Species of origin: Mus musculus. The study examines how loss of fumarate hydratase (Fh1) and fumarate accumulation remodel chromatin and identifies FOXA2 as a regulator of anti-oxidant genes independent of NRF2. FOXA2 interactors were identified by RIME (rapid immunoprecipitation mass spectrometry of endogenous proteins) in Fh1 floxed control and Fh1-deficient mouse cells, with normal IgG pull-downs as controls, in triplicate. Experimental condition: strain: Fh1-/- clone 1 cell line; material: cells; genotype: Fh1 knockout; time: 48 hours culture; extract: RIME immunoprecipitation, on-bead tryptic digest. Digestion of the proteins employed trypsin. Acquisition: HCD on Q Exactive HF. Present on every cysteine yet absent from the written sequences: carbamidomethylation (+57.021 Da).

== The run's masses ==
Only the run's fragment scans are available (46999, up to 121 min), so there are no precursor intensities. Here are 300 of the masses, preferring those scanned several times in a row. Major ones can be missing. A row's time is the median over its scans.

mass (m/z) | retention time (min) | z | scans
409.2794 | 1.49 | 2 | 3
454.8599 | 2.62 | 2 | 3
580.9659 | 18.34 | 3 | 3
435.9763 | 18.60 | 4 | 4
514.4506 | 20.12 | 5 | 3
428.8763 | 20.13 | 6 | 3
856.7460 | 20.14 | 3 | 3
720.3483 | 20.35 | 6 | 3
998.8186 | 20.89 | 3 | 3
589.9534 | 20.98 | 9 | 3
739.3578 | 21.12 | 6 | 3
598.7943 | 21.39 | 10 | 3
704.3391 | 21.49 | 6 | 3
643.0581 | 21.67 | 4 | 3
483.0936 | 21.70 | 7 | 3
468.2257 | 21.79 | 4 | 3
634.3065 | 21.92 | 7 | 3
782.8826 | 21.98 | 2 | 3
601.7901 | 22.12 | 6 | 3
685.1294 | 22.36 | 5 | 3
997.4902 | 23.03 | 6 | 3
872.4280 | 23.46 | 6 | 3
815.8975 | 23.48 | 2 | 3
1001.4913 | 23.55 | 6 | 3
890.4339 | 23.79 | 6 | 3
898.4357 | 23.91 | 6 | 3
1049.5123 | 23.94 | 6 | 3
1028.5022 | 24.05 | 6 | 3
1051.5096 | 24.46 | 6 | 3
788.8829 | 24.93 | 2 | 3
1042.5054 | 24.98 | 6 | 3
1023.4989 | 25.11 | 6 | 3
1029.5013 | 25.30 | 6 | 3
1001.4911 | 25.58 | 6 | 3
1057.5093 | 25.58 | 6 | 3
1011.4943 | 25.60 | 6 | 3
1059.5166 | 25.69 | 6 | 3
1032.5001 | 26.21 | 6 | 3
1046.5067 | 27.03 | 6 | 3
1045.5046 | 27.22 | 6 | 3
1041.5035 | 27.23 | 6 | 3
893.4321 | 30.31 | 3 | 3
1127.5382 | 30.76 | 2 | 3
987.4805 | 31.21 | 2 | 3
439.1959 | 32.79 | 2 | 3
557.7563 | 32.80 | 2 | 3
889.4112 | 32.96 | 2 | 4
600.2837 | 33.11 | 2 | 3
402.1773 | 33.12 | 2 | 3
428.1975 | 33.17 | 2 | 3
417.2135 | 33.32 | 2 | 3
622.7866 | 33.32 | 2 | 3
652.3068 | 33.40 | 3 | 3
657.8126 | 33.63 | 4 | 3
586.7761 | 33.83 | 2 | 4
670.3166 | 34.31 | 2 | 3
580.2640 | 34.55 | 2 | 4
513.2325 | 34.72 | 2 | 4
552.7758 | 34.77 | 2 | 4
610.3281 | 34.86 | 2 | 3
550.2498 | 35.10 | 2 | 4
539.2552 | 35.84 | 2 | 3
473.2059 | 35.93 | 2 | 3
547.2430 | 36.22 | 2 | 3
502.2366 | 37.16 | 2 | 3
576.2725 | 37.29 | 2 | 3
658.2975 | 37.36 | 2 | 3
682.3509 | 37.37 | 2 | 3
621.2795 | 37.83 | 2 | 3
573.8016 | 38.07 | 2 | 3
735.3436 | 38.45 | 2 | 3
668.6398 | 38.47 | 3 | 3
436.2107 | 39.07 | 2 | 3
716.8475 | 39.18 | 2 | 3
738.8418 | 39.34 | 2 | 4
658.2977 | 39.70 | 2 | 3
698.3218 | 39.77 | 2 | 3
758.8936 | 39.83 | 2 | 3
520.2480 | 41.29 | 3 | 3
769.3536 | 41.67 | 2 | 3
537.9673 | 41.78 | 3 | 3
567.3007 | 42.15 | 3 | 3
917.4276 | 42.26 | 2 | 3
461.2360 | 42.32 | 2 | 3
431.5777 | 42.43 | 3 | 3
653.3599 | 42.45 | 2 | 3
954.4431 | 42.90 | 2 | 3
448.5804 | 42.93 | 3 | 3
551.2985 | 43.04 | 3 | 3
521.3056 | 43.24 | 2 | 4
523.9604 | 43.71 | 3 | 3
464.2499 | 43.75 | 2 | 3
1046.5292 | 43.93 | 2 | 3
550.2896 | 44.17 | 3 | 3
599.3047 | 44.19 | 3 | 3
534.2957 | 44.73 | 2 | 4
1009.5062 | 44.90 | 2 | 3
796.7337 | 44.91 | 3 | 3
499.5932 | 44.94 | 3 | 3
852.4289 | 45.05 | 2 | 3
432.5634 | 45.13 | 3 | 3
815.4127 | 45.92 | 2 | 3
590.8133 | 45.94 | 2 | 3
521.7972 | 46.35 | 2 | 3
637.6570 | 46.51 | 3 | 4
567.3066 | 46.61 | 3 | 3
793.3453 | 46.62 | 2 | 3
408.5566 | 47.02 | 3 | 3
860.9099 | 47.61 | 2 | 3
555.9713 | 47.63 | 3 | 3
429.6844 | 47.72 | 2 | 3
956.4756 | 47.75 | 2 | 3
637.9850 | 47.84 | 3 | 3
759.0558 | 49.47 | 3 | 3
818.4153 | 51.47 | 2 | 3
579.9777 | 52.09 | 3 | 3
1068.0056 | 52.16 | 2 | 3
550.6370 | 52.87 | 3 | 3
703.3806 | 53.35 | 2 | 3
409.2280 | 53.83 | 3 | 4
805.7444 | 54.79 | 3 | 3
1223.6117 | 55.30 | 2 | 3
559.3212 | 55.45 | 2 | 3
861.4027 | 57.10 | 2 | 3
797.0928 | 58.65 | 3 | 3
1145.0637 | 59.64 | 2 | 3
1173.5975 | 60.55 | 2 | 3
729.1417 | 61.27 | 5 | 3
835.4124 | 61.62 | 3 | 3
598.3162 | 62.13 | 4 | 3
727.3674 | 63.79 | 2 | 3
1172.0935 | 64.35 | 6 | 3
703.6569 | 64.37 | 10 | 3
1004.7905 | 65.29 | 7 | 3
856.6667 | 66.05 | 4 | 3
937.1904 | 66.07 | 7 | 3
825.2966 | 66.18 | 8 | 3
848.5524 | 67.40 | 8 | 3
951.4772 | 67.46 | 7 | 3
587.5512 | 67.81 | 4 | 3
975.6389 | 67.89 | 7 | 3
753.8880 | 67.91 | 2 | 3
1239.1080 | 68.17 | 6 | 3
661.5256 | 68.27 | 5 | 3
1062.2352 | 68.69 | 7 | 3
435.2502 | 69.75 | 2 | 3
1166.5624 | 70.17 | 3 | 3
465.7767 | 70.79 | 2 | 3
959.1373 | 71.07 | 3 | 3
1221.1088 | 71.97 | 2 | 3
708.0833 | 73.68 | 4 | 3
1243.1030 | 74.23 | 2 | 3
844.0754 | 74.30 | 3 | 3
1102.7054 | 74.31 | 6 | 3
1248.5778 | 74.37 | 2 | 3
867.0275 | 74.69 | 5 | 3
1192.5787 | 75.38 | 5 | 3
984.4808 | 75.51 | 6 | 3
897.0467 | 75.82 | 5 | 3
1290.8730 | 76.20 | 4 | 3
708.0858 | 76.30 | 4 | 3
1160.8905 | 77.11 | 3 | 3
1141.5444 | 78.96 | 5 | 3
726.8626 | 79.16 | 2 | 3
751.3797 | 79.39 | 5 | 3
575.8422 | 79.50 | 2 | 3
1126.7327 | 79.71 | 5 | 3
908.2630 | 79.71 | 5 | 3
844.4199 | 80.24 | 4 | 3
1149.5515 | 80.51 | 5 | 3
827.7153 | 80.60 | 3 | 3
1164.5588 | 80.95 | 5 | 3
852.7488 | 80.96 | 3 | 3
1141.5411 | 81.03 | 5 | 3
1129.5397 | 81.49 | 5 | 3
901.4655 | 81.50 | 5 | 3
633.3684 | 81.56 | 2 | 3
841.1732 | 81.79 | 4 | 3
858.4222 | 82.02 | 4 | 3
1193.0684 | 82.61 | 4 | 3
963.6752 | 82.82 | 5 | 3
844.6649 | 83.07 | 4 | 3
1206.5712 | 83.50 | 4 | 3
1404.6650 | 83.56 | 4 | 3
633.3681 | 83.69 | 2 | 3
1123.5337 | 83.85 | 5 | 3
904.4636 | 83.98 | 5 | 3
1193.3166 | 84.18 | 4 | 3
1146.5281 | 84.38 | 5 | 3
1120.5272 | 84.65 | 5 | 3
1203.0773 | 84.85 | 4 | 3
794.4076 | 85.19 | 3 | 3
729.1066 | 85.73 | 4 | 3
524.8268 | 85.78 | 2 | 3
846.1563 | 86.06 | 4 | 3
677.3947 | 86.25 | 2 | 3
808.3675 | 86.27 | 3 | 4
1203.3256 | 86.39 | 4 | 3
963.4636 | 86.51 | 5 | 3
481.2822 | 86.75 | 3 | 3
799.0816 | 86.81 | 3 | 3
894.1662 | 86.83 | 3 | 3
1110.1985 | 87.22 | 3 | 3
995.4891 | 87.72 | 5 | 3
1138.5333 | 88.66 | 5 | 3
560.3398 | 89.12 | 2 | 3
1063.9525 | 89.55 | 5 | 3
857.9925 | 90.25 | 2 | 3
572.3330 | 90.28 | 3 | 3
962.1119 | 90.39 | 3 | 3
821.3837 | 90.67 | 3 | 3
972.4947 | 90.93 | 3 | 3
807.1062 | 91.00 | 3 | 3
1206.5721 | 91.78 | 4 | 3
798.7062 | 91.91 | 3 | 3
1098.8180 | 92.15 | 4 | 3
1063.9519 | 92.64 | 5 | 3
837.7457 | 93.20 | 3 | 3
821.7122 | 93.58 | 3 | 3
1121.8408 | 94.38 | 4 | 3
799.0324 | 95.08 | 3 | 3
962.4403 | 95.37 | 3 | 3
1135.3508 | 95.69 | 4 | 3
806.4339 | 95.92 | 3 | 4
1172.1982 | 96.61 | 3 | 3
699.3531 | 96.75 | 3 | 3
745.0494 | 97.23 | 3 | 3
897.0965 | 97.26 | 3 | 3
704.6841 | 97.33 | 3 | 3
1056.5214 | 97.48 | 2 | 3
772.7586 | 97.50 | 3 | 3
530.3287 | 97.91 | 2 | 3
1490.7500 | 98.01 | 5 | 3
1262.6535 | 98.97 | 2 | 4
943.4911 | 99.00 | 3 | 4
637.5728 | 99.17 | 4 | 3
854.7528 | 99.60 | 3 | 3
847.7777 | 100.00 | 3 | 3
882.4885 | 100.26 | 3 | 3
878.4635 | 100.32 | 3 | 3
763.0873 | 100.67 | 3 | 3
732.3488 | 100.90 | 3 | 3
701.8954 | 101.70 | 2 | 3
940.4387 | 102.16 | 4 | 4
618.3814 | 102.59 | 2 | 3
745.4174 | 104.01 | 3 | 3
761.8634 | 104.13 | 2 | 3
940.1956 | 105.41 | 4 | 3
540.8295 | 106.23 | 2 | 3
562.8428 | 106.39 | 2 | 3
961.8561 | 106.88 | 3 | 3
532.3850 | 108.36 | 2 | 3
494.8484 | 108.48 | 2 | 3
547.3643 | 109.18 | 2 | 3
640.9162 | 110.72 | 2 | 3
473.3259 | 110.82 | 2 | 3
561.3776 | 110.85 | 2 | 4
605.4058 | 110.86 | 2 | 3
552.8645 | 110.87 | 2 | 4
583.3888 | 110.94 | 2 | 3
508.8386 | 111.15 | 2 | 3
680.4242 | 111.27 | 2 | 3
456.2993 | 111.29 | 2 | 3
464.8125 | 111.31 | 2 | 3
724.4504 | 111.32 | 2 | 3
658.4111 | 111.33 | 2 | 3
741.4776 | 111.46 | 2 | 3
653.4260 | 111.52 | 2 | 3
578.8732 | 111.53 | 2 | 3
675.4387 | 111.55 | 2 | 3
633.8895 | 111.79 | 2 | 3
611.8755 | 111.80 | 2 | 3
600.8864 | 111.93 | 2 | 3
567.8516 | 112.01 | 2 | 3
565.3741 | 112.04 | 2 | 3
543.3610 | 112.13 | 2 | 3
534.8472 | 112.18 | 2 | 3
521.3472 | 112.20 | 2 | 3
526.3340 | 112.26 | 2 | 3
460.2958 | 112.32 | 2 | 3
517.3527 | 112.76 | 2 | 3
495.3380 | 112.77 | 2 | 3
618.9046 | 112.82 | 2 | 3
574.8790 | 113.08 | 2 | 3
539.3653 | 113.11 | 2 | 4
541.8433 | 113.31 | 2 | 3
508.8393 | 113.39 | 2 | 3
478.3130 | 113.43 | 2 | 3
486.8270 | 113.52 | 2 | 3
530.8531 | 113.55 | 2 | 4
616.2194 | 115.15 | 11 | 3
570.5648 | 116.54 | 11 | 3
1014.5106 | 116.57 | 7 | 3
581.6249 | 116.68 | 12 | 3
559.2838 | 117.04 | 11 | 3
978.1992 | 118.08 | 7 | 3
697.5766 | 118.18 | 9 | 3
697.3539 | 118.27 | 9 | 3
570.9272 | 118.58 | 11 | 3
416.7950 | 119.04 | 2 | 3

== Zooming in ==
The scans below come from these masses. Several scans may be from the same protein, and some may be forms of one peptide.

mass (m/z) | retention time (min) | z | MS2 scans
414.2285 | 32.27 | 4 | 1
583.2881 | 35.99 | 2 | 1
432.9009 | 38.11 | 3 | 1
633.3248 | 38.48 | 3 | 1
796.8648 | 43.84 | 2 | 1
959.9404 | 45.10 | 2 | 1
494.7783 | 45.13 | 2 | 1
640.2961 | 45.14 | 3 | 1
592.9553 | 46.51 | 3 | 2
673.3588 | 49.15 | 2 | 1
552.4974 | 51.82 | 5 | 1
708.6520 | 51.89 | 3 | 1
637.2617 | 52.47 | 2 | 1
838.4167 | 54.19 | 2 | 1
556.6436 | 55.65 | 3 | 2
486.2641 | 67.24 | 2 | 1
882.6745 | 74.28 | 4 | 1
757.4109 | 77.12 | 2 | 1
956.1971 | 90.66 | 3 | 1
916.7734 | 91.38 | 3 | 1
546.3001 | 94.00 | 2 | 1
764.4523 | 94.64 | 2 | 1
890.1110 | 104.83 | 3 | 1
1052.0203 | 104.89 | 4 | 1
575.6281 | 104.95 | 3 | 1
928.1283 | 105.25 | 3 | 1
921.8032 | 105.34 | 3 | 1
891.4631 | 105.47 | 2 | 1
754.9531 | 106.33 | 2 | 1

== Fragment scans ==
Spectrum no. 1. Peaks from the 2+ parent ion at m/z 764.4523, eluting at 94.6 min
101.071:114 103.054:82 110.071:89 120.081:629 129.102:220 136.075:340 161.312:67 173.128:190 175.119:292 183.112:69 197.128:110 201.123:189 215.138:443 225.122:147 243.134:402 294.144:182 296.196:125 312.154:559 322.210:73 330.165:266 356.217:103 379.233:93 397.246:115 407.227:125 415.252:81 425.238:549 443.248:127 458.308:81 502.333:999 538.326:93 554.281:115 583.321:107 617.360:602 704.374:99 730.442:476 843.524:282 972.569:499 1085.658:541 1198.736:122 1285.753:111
Peak identities: y1 +R 175.119, y4 +TLL 502.333, y5 +N[Deamidated] 617.360, y6 +L 730.442, y7 +L 843.524, y8 +E 972.569, y9 +L 1085.658, y10 +I 1198.736, b2 +EL 243.134, b3 +S 330.165, b4 +I 443.248, b2-H2O 225.122, b3-H2O 312.154, b4-H2O 425.238, b5-H2O 538.326, a2 215.138, a4 415.252, internal LS-CO 173.128, internal LS-H2O 183.112, internal LS 201.123, internal ILE 356.217
Best match: ELSILELLN[Deamidated]TLLR, almost certain, 99%
Protein: Myb-binding protein 1A (Mybbp1a, Q7TPV4)

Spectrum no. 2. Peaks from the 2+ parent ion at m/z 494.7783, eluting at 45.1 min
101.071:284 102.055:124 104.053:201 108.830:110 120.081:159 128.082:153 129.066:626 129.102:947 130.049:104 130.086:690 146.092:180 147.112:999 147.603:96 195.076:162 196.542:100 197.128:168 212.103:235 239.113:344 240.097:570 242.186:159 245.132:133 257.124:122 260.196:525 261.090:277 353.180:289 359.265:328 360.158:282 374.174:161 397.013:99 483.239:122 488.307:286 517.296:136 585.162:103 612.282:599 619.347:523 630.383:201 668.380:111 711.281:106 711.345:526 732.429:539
Peak identities: y1 +K 147.112, y2 +L 260.196, y3 +V 359.265, y4 +E 488.307, y5 +M 619.347, y6 +L 732.429, b2 +QQ 257.124, y1-H2O 129.102, y1-NH3 130.086, y2-H2O 242.186, b2-H2O 239.113, b2-NH3 240.097, b3-NH3 353.180, b4-H2O 483.239, b5-H2O 612.282, b6-H2O 711.345, a1 101.071, internal LM 245.132, internal ME 261.090, internal MEV 360.158, internal LME 374.174, imm. E 102.055, imm. M 104.053
Best match: QQLMEVLK, almost certain, 99%
Protein: Myb-binding protein 1A (Mybbp1a, Q7TPV4)

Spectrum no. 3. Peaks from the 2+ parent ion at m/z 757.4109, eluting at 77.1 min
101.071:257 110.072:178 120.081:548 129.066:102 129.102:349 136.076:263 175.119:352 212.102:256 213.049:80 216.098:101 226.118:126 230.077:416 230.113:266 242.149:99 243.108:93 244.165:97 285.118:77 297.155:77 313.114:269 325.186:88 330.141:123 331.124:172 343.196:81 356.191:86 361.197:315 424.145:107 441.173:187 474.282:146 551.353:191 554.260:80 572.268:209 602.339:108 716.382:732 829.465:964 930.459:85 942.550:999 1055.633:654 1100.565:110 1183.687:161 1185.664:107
Peak identities: y1 +R 175.119, y2 +W 361.197, y3 +L 474.282, y4 +Q 602.339, y5 +N 716.382, y6 +I 829.465, y7 +L 942.550, y8 +L 1055.633, y9 +Q 1183.687, b2 +DN 230.077, b3 +T 331.124, b5 +QL 572.268, b2-NH3 213.049, b3-H2O 313.114, b4-H2O 441.173, b5-H2O 554.260, internal TQ-H2O 212.102, internal NT 216.098, internal TQ 230.113, internal QL 242.149, internal NQ 243.108, internal TQL-H2O 325.186, internal TQL 343.196, internal INQ 356.191, imm. Q 101.071
Best match: DNTQLLINQLWR, almost certain, 99%
Protein: Ribosome biogenesis regulatory protein homolog (Rrs1, Q9CYH6)

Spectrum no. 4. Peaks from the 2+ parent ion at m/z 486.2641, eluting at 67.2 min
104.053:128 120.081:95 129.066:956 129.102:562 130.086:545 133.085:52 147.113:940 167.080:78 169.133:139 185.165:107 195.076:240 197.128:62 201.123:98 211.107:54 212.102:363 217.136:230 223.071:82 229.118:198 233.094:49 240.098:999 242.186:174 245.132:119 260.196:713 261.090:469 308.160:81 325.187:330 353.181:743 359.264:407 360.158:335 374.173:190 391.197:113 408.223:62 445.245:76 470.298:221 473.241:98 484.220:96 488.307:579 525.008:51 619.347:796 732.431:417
Against scan 2, this peptide measures about 17.03 Da lighter. The peaks in common include scan 2's y1, y2, y3, y4, y5 and y6. Shifted by that mass: that scan's b2 to 240.098.
Peak identities: y1 +K 147.113, y2 +L 260.196, y3 +V 359.264, y4 +E 488.307, y5 +M 619.347, y6 +L 732.431, b2 +[Gln->pyro-Glu]-QQ 240.098, b3 +L 353.181, b4 +M 484.220, y1-H2O 129.102, y1-NH3 130.086, y2-H2O 242.186, y4-H2O 470.298, b2-NH3 223.071, a2 212.102, a3 325.187, internal EV-CO 201.123, internal EV-H2O 211.107, internal LM-CO 217.136, internal EV 229.118, internal ME-CO 233.094, internal LM 245.132, internal ME 261.090, internal MEV 360.158, internal LME 374.173, internal LMEV 473.241, imm. M 104.053
Best match: [Gln->pyro-Glu]-QQLMEVLK, almost certain, 99%
Protein: Myb-binding protein 1A (Mybbp1a, Q7TPV4)

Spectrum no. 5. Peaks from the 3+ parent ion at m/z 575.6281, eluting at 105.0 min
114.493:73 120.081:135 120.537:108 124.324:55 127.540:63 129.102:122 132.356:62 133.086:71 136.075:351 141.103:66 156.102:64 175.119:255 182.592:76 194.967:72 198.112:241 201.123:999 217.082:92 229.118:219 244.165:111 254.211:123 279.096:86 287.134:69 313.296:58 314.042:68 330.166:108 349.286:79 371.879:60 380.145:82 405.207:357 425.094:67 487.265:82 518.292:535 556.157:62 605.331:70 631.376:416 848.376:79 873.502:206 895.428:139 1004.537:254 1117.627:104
Peak identities: y1 +R 175.119, y3 +TE 405.207, y4 +L 518.292, y5 +I 631.376, y6 +K[Glutaryl] 873.502, y7 +M 1004.537, y8 +L 1117.627, b2 +DL 229.118, b3 +T 330.166, y2-NH3 287.134, a2 201.123, internal TD 217.082, internal DY 279.096, internal TDY 380.145, imm. Y 136.075
Best match: DLTDYLMK[Glutaryl]ILTER, highly likely, 90%
Protein: Actin, cytoplasmic 2 (Actg1, P63260) (or a close relative)

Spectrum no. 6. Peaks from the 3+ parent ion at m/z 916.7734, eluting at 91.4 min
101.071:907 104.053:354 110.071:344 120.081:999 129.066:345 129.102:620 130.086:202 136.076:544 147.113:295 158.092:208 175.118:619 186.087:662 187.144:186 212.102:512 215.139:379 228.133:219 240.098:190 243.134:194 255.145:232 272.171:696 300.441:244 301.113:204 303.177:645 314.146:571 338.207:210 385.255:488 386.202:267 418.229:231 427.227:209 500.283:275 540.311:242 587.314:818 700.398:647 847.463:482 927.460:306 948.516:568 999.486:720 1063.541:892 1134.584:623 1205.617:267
Peak identities: y1 +R 175.118, y2 +P 272.171, y3 +L 385.255, y4 +D 500.283, y5 +S 587.314, y6 +L 700.398, y7 +F 847.463, y8 +T 948.516, y9 +D 1063.541, y10 +A 1134.584, y11 +A 1205.617, b2 +GQ 186.087, b3 +Q 314.146, b4 +L 427.227, b5 +L 540.311, y2-NH3 255.145, a2 158.092, internal LE-CO 215.139, internal LE 243.134, internal QGD 301.113, internal VTQG 386.202, imm. Q 101.071, imm. M 104.053, imm. F 120.081
Best match: GQQLLEEVTQGDMNAADTFLSDLPR, almost certain, 99%
Protein: pre-rRNA 2'-O-ribose RNA methyltransferase FTSJ3 (Ftsj3, Q9DBE9)

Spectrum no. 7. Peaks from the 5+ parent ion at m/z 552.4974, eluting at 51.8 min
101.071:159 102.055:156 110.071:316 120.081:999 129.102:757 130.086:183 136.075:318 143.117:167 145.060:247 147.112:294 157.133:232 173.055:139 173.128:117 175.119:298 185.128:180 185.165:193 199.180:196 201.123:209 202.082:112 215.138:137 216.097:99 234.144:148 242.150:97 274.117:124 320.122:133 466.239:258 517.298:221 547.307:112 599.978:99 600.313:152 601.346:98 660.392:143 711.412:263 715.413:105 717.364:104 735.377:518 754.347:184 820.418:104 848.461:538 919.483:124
Peak identities: y1 +R 175.119, y16^3+ 599.978, b3 +AVA 242.150, b5 +HS 466.239, b8 +PTA 735.377, b9 +L 848.461, b8-H2O 717.364, a2 143.117, internal SGG 202.082, internal GGT 216.097, imm. E 102.055, imm. H 110.071, y16^3+ isotope 600.313
Best match: AVAHSPTALISGGTDTHLVIRPLM[Oxidation]ER, about even, 60%
Protein: U3 small nucleolar RNA-associated protein 4 homolog (Utp4, Q8R2N2), if the peptide is right

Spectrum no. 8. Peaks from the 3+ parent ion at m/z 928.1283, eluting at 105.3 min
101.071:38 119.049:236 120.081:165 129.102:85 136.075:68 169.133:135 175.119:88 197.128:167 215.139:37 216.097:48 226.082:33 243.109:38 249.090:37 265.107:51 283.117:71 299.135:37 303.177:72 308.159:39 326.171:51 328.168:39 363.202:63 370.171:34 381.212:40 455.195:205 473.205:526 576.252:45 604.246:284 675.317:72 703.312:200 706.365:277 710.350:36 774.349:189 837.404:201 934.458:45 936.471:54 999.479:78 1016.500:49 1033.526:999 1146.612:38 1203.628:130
Peak identities: y1 +R 175.119, y5 706.365, y6 +M 837.404, y7 +V 936.471, y8 +P 1033.526, y9 +L 1146.612, y10 +G 1203.628, b3 +[Gln->pyro-Glu]-QLT 326.171, b4 +M[Oxidation] 473.205, b5 +M 604.246, b6 +V 703.312, b7 +A 774.349, y8-NH3 1016.500, b3-H2O 308.159, b4-H2O 455.195, b7-CH4SO 710.350, a2 197.128, a5 576.252, a6 675.317, internal LT 215.139, internal TN 216.097, internal NQ 243.109, internal TM[Oxidation] 249.090, internal PVM 328.168, imm. Q 101.071, imm. F 120.081
Best match: [Gln->pyro-Glu]-QLTM[Oxidation]MVAFTTITNQGLPVMPTFWR, almost certain, 98%
Protein: Myb-binding protein 1A (Mybbp1a, Q7TPV4)

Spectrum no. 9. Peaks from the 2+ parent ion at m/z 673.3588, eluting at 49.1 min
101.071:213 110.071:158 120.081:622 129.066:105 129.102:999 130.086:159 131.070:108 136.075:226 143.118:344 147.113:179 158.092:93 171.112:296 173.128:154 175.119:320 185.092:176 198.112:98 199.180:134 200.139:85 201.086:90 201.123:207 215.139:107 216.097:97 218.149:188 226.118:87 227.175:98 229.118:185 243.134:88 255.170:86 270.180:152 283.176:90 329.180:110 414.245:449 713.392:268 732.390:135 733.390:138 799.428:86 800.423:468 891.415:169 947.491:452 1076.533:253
Peak identities: y1 +R 175.119, y4 +PAA 414.245, y6 +GK[Glutaryl] 713.392, y7 +S 800.423, y8 +F 947.491, y9 +E 1076.533, b2 +GI 171.112, b3 +V 270.180, y1-NH3 158.092, a2 143.118, internal VE-CO 201.123, internal VE 229.118, imm. F 120.081
Best match: GIVEFSGK[Glutaryl]PAAR, highly likely, 90%
Protein: Non-POU domain-containing octamer-binding protein (Nono, Q99K48)

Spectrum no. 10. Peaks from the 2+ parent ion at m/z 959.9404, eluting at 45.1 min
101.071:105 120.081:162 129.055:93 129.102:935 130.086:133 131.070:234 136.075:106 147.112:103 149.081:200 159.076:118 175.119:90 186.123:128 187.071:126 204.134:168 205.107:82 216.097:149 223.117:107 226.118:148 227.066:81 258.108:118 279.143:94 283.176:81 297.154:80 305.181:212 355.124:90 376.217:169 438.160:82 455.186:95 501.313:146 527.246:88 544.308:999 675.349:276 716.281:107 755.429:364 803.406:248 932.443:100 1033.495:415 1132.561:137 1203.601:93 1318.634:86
Peak identities: y1 +K 147.112, y2 +G 204.134, y3 +T 305.181, y4 +A 376.217, y6 +PA 544.308, y7 +M 675.349, y9 +GA 803.406, y10 +E 932.443, y11 +T 1033.495, y12 +V 1132.561, y13 +A 1203.601, y14 +D 1318.634, b2 +N[Deamidated]A 187.071, b3 +A 258.108, b7 716.281, y1-H2O 129.102, y1-NH3 130.086, y2-H2O 186.123, b5-H2O 455.186, a2 159.076, internal SQ 216.097, imm. Q 101.071
Best match: N[Deamidated]AASQQDAVTEGAMPAATGK, almost certain, 99%
Protein: Myb-binding protein 1A (Mybbp1a, Q7TPV4)

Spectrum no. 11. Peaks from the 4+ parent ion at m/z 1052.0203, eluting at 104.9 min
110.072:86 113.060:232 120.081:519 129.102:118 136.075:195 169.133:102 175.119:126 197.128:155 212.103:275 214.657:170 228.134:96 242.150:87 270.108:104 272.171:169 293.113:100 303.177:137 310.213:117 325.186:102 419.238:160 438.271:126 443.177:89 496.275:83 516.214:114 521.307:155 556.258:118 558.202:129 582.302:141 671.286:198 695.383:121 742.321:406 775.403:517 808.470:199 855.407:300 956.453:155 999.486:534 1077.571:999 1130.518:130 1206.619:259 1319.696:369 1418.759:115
Peak identities: y1 +R 175.119, y2 +P 272.171, y3 +F 419.238, y4 +Y 582.302, y5 +L 695.383, y6 +L 808.470, y9 +PGD 1077.571, y10 +E 1206.619, y11 +L 1319.696, y12 +V 1418.759, b5 558.202, b6 +L 671.286, b7 +A 742.321, b8 +L 855.407, b9 +T 956.453, b11 +SS 1130.518, internal PV-CO 169.133, internal PV 197.128, internal PN 212.103, internal LQ 242.150, internal PGD 270.108, internal PVL 310.213, internal PVLQ 438.271, internal PSEE 443.177, internal PGDLL 496.275, internal PSEEL 556.258, imm. F 120.081, imm. Y 136.075
Best match: DPSEELALTSSPNFSQEDLGEPVLQTVLEPGDLLYFPR via the M+2 peak, more likely than not, 65% / DPSEELALTSSPN[Deamidated]FSQEDLGEPVLQTVLEPGDLLYFPR via the M+1 peak, less likely, 15%
Protein: Ribosomal oxygenase 1 (Riox1, Q9JJF3), if the peptide is right

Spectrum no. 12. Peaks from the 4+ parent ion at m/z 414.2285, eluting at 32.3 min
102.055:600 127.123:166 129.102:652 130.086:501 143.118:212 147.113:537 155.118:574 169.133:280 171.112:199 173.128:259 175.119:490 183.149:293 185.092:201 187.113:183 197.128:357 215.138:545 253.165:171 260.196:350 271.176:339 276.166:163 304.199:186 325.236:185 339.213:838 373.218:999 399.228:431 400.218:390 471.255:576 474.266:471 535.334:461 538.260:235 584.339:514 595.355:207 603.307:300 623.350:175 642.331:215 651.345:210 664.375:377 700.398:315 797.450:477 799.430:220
Peak identities: y1 +R 175.119, y3 +TP 373.218, y3^2+ 187.113, y7 799.430, y7^2+ 400.218, y11^2+ 642.331, b2 +TL 215.138, b2-H2O 197.128, imm. E 102.055
Best match: TLRQELNLPSETPR, highly likely, 90%
Protein: Chitotriosidase-1 (Chit1, Q9D7Q1)

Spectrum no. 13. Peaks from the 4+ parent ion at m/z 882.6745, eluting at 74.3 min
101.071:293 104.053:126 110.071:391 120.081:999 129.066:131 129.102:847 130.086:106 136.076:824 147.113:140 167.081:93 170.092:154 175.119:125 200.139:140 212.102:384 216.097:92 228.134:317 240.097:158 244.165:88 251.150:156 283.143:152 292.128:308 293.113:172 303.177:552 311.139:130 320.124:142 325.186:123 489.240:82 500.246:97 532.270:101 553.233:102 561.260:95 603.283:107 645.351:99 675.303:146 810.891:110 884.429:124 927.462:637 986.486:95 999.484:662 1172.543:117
Peak identities: y1 +K 147.113, y8^2+ 489.240, b2 +QV 228.134, b9 999.484, b16^2+ 927.462, y1-H2O 129.102, y1-NH3 130.086, a1 101.071, a2 200.139, imm. M 104.053
Best match: QVVQQ[Deamidated]AAWSPEKEELELSGPQSQNQMQTLDK, less likely, 15% / QVVQ[Deamidated]QAAWSPEKEELELSGPQSQNQMQTLDK, less likely, 15% / QVVQQAAWSPEKEELELSGPQSQN[Deamidated]QMQTLDK, less likely, 15%
Protein: Coiled-coil domain-containing protein 154 (Ccdc154, Q6RUT8), if the peptide is right

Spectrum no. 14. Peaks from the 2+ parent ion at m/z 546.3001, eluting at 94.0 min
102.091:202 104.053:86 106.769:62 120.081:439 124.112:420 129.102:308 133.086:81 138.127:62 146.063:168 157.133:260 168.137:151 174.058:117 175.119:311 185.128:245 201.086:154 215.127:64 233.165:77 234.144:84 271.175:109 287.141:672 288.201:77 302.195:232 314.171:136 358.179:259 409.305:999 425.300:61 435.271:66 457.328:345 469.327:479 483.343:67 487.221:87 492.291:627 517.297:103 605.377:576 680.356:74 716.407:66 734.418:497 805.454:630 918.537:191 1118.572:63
Peak identities: y1 +R 175.119, y2 +I 288.201, y3 +F 435.271, y4 +G 492.291, y5 +L 605.377, y6 +E 734.418, y7 +A 805.454, y8 +L 918.537, b1 +[Acetyl]-M 174.058, b2 +L 287.141, b3 +A 358.179, b4 +E 487.221, y2-NH3 271.175, y6-H2O 716.407, a1 146.063, internal LA-CO 157.133, internal LA 185.128, internal AE 201.086, internal LAE 314.171, imm. M 104.053, imm. F 120.081
Best match: [Acetyl]-MLAELGFIR, almost certain, 99%
Protein: Probable ATP-dependent RNA helicase DDX27 (Ddx27, Q921N6)

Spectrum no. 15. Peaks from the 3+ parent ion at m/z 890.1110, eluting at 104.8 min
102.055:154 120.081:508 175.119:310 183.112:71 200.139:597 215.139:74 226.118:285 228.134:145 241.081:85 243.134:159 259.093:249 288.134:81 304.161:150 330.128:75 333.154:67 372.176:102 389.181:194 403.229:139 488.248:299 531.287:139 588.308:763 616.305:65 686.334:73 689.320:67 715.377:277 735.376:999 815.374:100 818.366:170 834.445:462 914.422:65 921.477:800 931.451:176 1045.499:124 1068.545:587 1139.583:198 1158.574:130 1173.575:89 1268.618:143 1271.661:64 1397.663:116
Peak identities: y1 +R 175.119, y2 +E 304.161, y3 +V 403.229, y4 +Q 531.287, y5 +G 588.308, y6 +F 735.376, y7 +V 834.445, y8 +S 921.477, y9 +F 1068.545, y10 +A 1139.583, y11 +E 1268.618, y12 +E 1397.663, b2 +NL 228.134, b5 +PQY 616.305, b6 +V 715.377, b9 +SNE 1045.499, b10 +L 1158.574, b11 +L 1271.661, a2 200.139, internal EL-CO 215.139, internal PQ 226.118, internal EE-H2O 241.081, internal EL 243.134, internal EE 259.093, internal EEA 330.128, internal FGQ 333.154, internal LEE 372.176, internal PQY 389.181, internal PQYV 488.248, internal PQYVSN 689.320, imm. E 102.055, imm. F 120.081
Best match: NLPQYVSNELLEEAFSVFGQVER, almost certain, 98%
Protein: Non-POU domain-containing octamer-binding protein (Nono, Q99K48)

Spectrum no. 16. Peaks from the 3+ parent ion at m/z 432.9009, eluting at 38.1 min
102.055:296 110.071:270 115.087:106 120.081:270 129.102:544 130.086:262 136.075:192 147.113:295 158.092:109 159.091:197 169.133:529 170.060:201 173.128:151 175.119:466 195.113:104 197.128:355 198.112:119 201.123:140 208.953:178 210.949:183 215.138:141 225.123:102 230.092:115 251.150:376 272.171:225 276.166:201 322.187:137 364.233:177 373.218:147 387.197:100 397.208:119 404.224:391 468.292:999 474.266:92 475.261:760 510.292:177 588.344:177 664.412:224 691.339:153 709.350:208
Peak identities: none
Best match: not identified

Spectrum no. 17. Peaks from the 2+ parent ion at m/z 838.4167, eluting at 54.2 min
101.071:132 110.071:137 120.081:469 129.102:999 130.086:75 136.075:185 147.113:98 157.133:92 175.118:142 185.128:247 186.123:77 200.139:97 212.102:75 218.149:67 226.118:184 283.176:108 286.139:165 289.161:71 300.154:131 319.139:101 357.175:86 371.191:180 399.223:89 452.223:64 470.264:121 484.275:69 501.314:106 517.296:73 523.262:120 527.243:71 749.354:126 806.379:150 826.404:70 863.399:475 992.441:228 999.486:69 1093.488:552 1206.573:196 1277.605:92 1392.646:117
Peak identities: y1 +R 175.118, y2 +N 289.161, y3 +Y 452.223, y4 +A 523.262, y6 +PE 749.354, y7 +G 806.379, y8 +G 863.399, y9 +E 992.441, y10 +T 1093.488, y11 +L 1206.573, y12 +A 1277.605, y13 +D 1392.646, b2 +LA 185.128, b4 +VD 399.223, b5 +A 470.264, a2 157.133, internal GGP 212.102, internal AVD 286.139, internal DAL 300.154, internal AVDA 357.175, imm. Y 136.075
Best match: LAVDALTEGGPEAYNR, almost certain, 99%
Protein: Protein FAM83H (Fam83h, Q148V8)

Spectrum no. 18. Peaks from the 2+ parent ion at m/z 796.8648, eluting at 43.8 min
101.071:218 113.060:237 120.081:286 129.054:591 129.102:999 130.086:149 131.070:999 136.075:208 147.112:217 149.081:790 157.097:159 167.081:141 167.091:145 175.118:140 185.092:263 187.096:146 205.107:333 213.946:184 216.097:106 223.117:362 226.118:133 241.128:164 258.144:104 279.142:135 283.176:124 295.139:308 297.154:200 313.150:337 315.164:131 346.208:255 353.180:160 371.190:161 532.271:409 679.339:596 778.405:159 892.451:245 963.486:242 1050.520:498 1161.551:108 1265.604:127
Peak identities: y1 +K 147.112, y3 +AQ 346.208, y5 +GE 532.271, y6 +F 679.339, y7 +V 778.405, y8 +N 892.451, y9 +A 963.486, y10 +S 1050.520, y12 +SQ 1265.604, y1-H2O 129.102, y1-NH3 130.086, y2-NH3 258.144, y11-NH3 1161.551, internal PSQ-H2O 295.139, internal PSQ 313.150, imm. Q 101.071, imm. F 120.081
Best match: DDPSQSANVFGEAQK, more likely than not, 75%

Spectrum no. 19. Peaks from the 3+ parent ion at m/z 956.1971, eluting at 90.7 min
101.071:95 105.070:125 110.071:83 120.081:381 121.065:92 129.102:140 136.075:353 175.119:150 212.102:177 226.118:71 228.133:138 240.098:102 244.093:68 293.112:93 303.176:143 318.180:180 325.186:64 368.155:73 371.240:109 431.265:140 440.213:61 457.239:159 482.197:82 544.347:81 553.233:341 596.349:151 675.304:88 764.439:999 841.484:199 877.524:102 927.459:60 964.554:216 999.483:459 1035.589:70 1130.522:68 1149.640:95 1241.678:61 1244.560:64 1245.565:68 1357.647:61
Peak identities: y1 +R 175.119, y3 +PV 371.240, y5 +PQ 596.349, y7 +PA 764.439, y8 +L 877.524, y9 +S 964.554, y10 +A 1035.589, y11 +N 1149.640, b3 +AVF 318.180, b4 +L 431.265, b5 +L 544.347, b11 1241.678, internal PQ 226.118, internal NL 228.133, internal QPV 325.186, imm. Q 101.071, imm. F 120.081, imm. Y 136.075
Best match: AVFLLQNNLVELYSLNASLPAPQPVR, highly likely, 90%
Protein: WD repeat-containing protein 3 (Wdr3, Q8BHB4)

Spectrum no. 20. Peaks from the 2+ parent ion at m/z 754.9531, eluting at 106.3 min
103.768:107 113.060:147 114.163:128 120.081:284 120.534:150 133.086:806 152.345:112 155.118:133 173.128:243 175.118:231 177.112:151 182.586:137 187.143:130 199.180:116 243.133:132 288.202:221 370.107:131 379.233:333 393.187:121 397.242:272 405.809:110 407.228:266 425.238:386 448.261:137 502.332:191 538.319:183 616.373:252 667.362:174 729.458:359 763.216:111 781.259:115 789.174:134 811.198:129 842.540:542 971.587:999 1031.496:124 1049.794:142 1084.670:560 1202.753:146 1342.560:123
Compared with scan 1, the neutral mass is about 19.00 Da lighter. Shared peaks include scan 1's b2, y1 and y4.
Peak identities: y1 +R 175.118, y2 +L 288.202, y4 +TL 502.332, y5 +N 616.373, y6 +L 729.458, y7 +L 842.540, y8 +E 971.587, y9 +L 1084.670, b2 +EL 243.133, b4 +S[Dehydrated]I 425.238, b5 +L 538.319, b6 +E 667.362, b4-H2O 407.228, a4 397.242
Best match: ELS[Dehydrated]ILELLNTLLR, highly likely, 85%
Protein: Myb-binding protein 1A (Mybbp1a, Q7TPV4)

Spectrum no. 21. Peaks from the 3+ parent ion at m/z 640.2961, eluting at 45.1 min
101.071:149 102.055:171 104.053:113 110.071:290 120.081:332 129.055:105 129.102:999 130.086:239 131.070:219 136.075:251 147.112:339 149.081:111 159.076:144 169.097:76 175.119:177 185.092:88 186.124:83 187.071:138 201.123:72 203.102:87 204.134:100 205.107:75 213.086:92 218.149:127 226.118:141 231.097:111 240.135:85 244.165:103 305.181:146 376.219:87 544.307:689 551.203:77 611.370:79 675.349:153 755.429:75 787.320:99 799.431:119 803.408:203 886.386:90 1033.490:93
The same neutral mass as scan 10, in a different charge state and at about the same time. Recurring here: scan 10's y1, y2, y3, y4, y6, y7, y9 and y11.
Peak identities: y1 +K 147.112, y2 +G 204.134, y3 +T 305.181, y4 +A 376.219, y6 +PA 544.307, y7 +M 675.349, y9 +GA 803.408, y11 +TE 1033.490, b2 +N[Deamidated]A 187.071, b8 787.320, b9 +V 886.386, y1-H2O 129.102, y1-NH3 130.086, y2-H2O 186.124, a2 159.076, internal PAA 240.135, imm. Q 101.071, imm. E 102.055, imm. M 104.053
Best match: N[Deamidated]AASQQDAVTEGAMPAATGK, highly likely, 95%
Protein: Myb-binding protein 1A (Mybbp1a, Q7TPV4)

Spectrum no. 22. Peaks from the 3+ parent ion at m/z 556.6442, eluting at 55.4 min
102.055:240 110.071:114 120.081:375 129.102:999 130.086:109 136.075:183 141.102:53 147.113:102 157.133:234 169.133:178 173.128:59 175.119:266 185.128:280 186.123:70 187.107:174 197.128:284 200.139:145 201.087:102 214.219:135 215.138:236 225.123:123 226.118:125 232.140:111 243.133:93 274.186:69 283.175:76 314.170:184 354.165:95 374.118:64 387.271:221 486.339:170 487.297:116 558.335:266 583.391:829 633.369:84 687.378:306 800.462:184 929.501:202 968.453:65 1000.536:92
Peak identities: y1 +R 175.119, y2 +V 274.186, y3 +I 387.271, y4 +V 486.339, y5 +P 583.391, b2 +EL 243.133, b2-H2O 225.123, b3-H2O 354.165, b8-H2O 968.453, a1 102.055, a2 215.138, internal DEE 374.118
Best match: ELELKDEEVPVIVR, highly likely, 90%
Protein: Centrosomal protein of 152 kDa (Cep152, A2AUM9)

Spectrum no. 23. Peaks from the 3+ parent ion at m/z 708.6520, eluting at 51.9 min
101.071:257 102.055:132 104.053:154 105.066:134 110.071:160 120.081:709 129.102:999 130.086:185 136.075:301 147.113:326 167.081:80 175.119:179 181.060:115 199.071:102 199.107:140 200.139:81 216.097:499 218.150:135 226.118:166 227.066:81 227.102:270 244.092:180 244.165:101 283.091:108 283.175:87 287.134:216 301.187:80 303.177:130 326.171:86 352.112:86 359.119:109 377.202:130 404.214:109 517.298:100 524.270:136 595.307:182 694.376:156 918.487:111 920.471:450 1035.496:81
Peak identities: y1 +K 147.113, y3 +TE 377.202, y4 +F 524.270, y5 +A 595.307, y6 +V 694.376, y8 +PE 920.471, y9 +D 1035.496, b2 +SQ 216.097, b3 +A 287.134, y1-H2O 129.102, y1-NH3 130.086, b2-NH3 199.071, internal PE-CO 199.107, internal PE 227.102, internal DQ 244.092, internal PEV 326.171, internal DQD 359.119, imm. Q 101.071, imm. E 102.055, imm. M 104.053, imm. F 120.081
Best match: SQAPETTMDQDPEVAFTEK, almost certain, 99%
Protein: RRP12-like protein (Rrp12, Q6P5B0)

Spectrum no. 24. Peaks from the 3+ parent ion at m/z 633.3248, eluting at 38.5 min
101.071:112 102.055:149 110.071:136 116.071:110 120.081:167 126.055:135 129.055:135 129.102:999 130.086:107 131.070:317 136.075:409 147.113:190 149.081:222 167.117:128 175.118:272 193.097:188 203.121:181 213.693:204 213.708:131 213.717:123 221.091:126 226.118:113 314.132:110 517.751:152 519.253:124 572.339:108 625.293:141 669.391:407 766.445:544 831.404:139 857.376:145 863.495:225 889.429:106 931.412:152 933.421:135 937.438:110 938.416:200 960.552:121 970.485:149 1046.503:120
Peak identities: y1 +K 147.113, y5 572.339, y6 +P 669.391, y7 +P 766.445, y8 +P 863.495, y9 +P 960.552, b5 625.293, b8 +PTD 938.416, y1-H2O 129.102, y1-NH3 130.086, internal PTD 314.132, imm. Q 101.071, imm. E 102.055
Best match: [Gln->pyro-Glu]-QKEQQPTDPPPPPTNLK, highly likely, 90%
Protein: pre-rRNA 2'-O-ribose RNA methyltransferase FTSJ3 (Ftsj3, Q9DBE9)

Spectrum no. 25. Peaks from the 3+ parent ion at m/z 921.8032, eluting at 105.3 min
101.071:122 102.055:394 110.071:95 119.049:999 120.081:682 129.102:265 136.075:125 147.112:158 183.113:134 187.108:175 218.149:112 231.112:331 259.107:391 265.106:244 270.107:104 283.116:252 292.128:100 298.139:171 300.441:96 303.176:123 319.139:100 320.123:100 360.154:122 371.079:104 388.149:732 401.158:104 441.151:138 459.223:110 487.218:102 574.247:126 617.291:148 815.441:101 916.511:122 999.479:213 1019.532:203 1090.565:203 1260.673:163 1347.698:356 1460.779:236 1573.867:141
Peak identities: y1 +K 147.112, y7 815.441, y9 +GF 1019.532, y10 +A 1090.565, y12 +GI 1260.673, y13 +S 1347.698, y14 +I 1460.779, y15 +L 1573.867, b2 +[Gln->pyro-Glu]-QF 259.107, b3 +E 388.149, b4 +V 487.218, b5 +S 574.247, y1-H2O 129.102, a2 231.112, a3 360.154, a4 459.223, internal VS 187.108, internal PDG 270.107, internal GSF 292.128, internal PDGSFL 617.291, imm. Q 101.071, imm. E 102.055, imm. H 110.071, imm. F 120.081
Best match: [Gln->pyro-Glu]-QFEVSPDGSFLLISGIAGFSHLLSMK, highly likely, 90%
Protein: U3 small nucleolar RNA-associated protein 18 homolog (Utp18, Q5SSI6)

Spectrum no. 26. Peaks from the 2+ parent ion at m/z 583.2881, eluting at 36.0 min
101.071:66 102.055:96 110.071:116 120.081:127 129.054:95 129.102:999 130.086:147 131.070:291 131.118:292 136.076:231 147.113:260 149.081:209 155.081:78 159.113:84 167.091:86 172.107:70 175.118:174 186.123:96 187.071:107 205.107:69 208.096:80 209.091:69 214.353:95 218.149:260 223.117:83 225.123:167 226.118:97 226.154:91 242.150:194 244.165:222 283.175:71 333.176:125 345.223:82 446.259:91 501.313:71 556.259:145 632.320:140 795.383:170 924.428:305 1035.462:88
Peak identities: y1 +K 147.113, y2 +A 218.149, y3 +D 333.176, y4 +L 446.259, y6 +GE 632.320, y7 +Y 795.383, y8 +E 924.428, b2 +IQ 242.150, y1-H2O 129.102, y1-NH3 130.086, y9-NH3 1035.462, b2-NH3 225.123, imm. Q 101.071, imm. E 102.055, imm. Y 136.076
Best match: IQEYGELDAK, almost certain, 99%
Protein: Protein SDA1 homolog (Sdad1, Q80UZ2)

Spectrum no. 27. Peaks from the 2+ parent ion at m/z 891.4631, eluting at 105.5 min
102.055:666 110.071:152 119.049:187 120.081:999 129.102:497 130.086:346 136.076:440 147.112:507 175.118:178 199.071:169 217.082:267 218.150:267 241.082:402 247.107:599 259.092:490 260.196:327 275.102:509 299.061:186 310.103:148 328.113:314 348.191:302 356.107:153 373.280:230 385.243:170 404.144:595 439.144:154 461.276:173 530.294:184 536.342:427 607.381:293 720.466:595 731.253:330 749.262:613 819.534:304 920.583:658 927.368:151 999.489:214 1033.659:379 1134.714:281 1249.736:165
Peak identities: y1 +K 147.112, y2 +L 260.196, y3 +L 373.280, y4 +Y 536.342, y5 +A 607.381, y6 +L 720.466, y7 +V 819.534, y8 +T 920.583, y9 +L 1033.659, y10 +T 1134.714, y11 +D 1249.736, b2 +[Gln->pyro-Glu]-QY 275.102, b3 +E 404.144, b6 +EDT 749.262, y1-H2O 129.102, y1-NH3 130.086, b6-H2O 731.253, a2 247.107, internal DT-H2O 199.071, internal DT 217.082, internal EE-H2O 241.082, internal EE 259.092, internal LAY 348.191, internal TVLA 385.243, internal LAYL 461.276, imm. E 102.055, imm. Y 136.076
Best match: [Gln->pyro-Glu]-QYEEDTLTVLAYLLK, almost certain, 99%
Protein: Centrosomal protein of 152 kDa (Cep152, A2AUM9)

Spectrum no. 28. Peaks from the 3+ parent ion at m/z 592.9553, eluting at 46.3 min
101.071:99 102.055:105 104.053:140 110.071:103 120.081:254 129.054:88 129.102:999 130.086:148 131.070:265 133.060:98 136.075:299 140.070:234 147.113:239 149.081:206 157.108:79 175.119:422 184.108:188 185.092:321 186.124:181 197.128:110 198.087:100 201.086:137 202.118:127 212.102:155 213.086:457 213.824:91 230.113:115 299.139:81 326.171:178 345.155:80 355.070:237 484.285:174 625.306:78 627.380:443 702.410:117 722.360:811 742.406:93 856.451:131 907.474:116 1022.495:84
Peak identities: y1 +R 175.119, y4 +WTY 625.306, y5 +P 722.360, y7 +GK 907.474, y8 +N[Deamidated] 1022.495, b2 +QT 230.113, y1-H2O 157.108, b2-H2O 212.102, b2-NH3 213.086, a1 101.071, a2 202.118, internal PDL 326.171, imm. E 102.055, imm. Y 136.075
Best match: QTPDLAEN[Deamidated]GKPWTYR, highly likely, 90%
Protein: Myb-binding protein 1A (Mybbp1a, Q7TPV4)

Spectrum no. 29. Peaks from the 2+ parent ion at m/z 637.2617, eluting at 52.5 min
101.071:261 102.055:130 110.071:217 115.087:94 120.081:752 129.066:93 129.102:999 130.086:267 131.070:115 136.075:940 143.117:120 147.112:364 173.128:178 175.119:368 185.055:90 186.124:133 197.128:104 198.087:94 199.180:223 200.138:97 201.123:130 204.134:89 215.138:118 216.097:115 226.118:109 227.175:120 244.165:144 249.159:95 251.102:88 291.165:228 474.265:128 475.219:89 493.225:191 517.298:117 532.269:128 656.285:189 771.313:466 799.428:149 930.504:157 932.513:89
Peak identities: y1 +K 147.112, y2 +G 204.134, y3 +S 291.165, y5 +SD 493.225, y6 +Y 656.285, y7 +D 771.313, y1-H2O 129.102, y1-NH3 130.086, y2-H2O 186.124, imm. Q 101.071, imm. Y 136.075
Best match: [Gln->pyro-Glu]-QDYIDYSDSGK, almost certain, 99%
Protein: H/ACA ribonucleoprotein complex subunit DKC1 (Dkc1, Q9ESX5)

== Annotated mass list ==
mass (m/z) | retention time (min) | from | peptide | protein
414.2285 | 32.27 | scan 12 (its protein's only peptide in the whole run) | TLRQELNLPSETPR | Chit1 (rests on one peptide)
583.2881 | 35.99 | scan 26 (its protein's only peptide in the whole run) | IQEYGELDAK | Sdad1 (rests on one peptide)
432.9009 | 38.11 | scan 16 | not assigned | -
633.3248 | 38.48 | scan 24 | [Gln->pyro-Glu]-QKEQQPTDPPPPPTNLK | Ftsj3
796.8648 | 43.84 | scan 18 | DDPSQSANVFGEAQK (uncertain) | -
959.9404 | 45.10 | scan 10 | N[Deamidated]AASQQDAVTEGAMPAATGK | Mybbp1a
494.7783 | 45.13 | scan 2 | QQLMEVLK | Mybbp1a
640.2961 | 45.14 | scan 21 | N[Deamidated]AASQQDAVTEGAMPAATGK | Mybbp1a
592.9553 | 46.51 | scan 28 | QTPDLAEN[Deamidated]GKPWTYR | Mybbp1a
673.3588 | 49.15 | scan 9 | GIVEFSGK[Glutaryl]PAAR | Nono
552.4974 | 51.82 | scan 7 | AVAHSPTALISGGTDTHLVIRPLM[Oxidation]ER (uncertain) | Utp4, if the peptide is right
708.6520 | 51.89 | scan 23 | SQAPETTMDQDPEVAFTEK | Rrp12
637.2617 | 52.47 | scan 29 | [Gln->pyro-Glu]-QDYIDYSDSGK | Dkc1
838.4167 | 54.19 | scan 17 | LAVDALTEGGPEAYNR | Fam83h
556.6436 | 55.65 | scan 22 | ELELKDEEVPVIVR | Cep152
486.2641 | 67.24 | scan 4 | [Gln->pyro-Glu]-QQLMEVLK | Mybbp1a
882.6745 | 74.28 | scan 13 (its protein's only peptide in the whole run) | QVVQQ[Deamidated]AAWSPEKEELELSGPQSQNQMQTLDK (only a guess) | Ccdc154, if the peptide is right (rests on one peptide)
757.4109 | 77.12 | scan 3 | DNTQLLINQLWR | Rrs1
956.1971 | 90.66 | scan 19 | AVFLLQNNLVELYSLNASLPAPQPVR | Wdr3
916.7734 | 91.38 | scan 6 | GQQLLEEVTQGDMNAADTFLSDLPR | Ftsj3
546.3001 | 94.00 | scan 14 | [Acetyl]-MLAELGFIR | Ddx27
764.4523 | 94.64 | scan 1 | ELSILELLN[Deamidated]TLLR | Mybbp1a
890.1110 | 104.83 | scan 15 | NLPQYVSNELLEEAFSVFGQVER | Nono
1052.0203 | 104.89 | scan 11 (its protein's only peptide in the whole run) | DPSEELALTSSPNFSQEDLGEPVLQTVLEPGDLLYFPR via the M+2 peak (uncertain) | Riox1, if the peptide is right (rests on one peptide)
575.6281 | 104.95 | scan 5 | DLTDYLMK[Glutaryl]ILTER | Actg1 (or a close relative)
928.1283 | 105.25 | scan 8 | [Gln->pyro-Glu]-QLTM[Oxidation]MVAFTTITNQGLPVMPTFWR | Mybbp1a
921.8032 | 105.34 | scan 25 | [Gln->pyro-Glu]-QFEVSPDGSFLLISGIAGFSHLLSMK | Utp18
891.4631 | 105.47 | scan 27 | [Gln->pyro-Glu]-QYEEDTLTVLAYLLK | Cep152
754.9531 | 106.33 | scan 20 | ELS[Dehydrated]ILELLNTLLR | Mybbp1a

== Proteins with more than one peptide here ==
- Scans 1, 2, 4, 8, 10, 20, 21 and 28: 5 peptides of Myb-binding protein 1A (Mybbp1a, Q7TPV4). These scans cover residues 368-391, 528-542, 757-764, 1079-1091 and 1195-1214 of its 1344 residues.
- Scans 6 and 24: 2 peptides of pre-rRNA 2'-O-ribose RNA methyltransferase FTSJ3 (Ftsj3, Q9DBE9). These scans cover residues 426-450 and 555-571 of its 838 residues.
- Scans 9 and 15: 2 peptides of Non-POU domain-containing octamer-binding protein (Nono, Q99K48). These scans cover residues 156-178 and 193-204 of its 473 residues.
- Scans 22 and 27: 2 peptides of Centrosomal protein of 152 kDa (Cep152, A2AUM9). These scans cover residues 967-980 and 1071-1085 of its 1736 residues.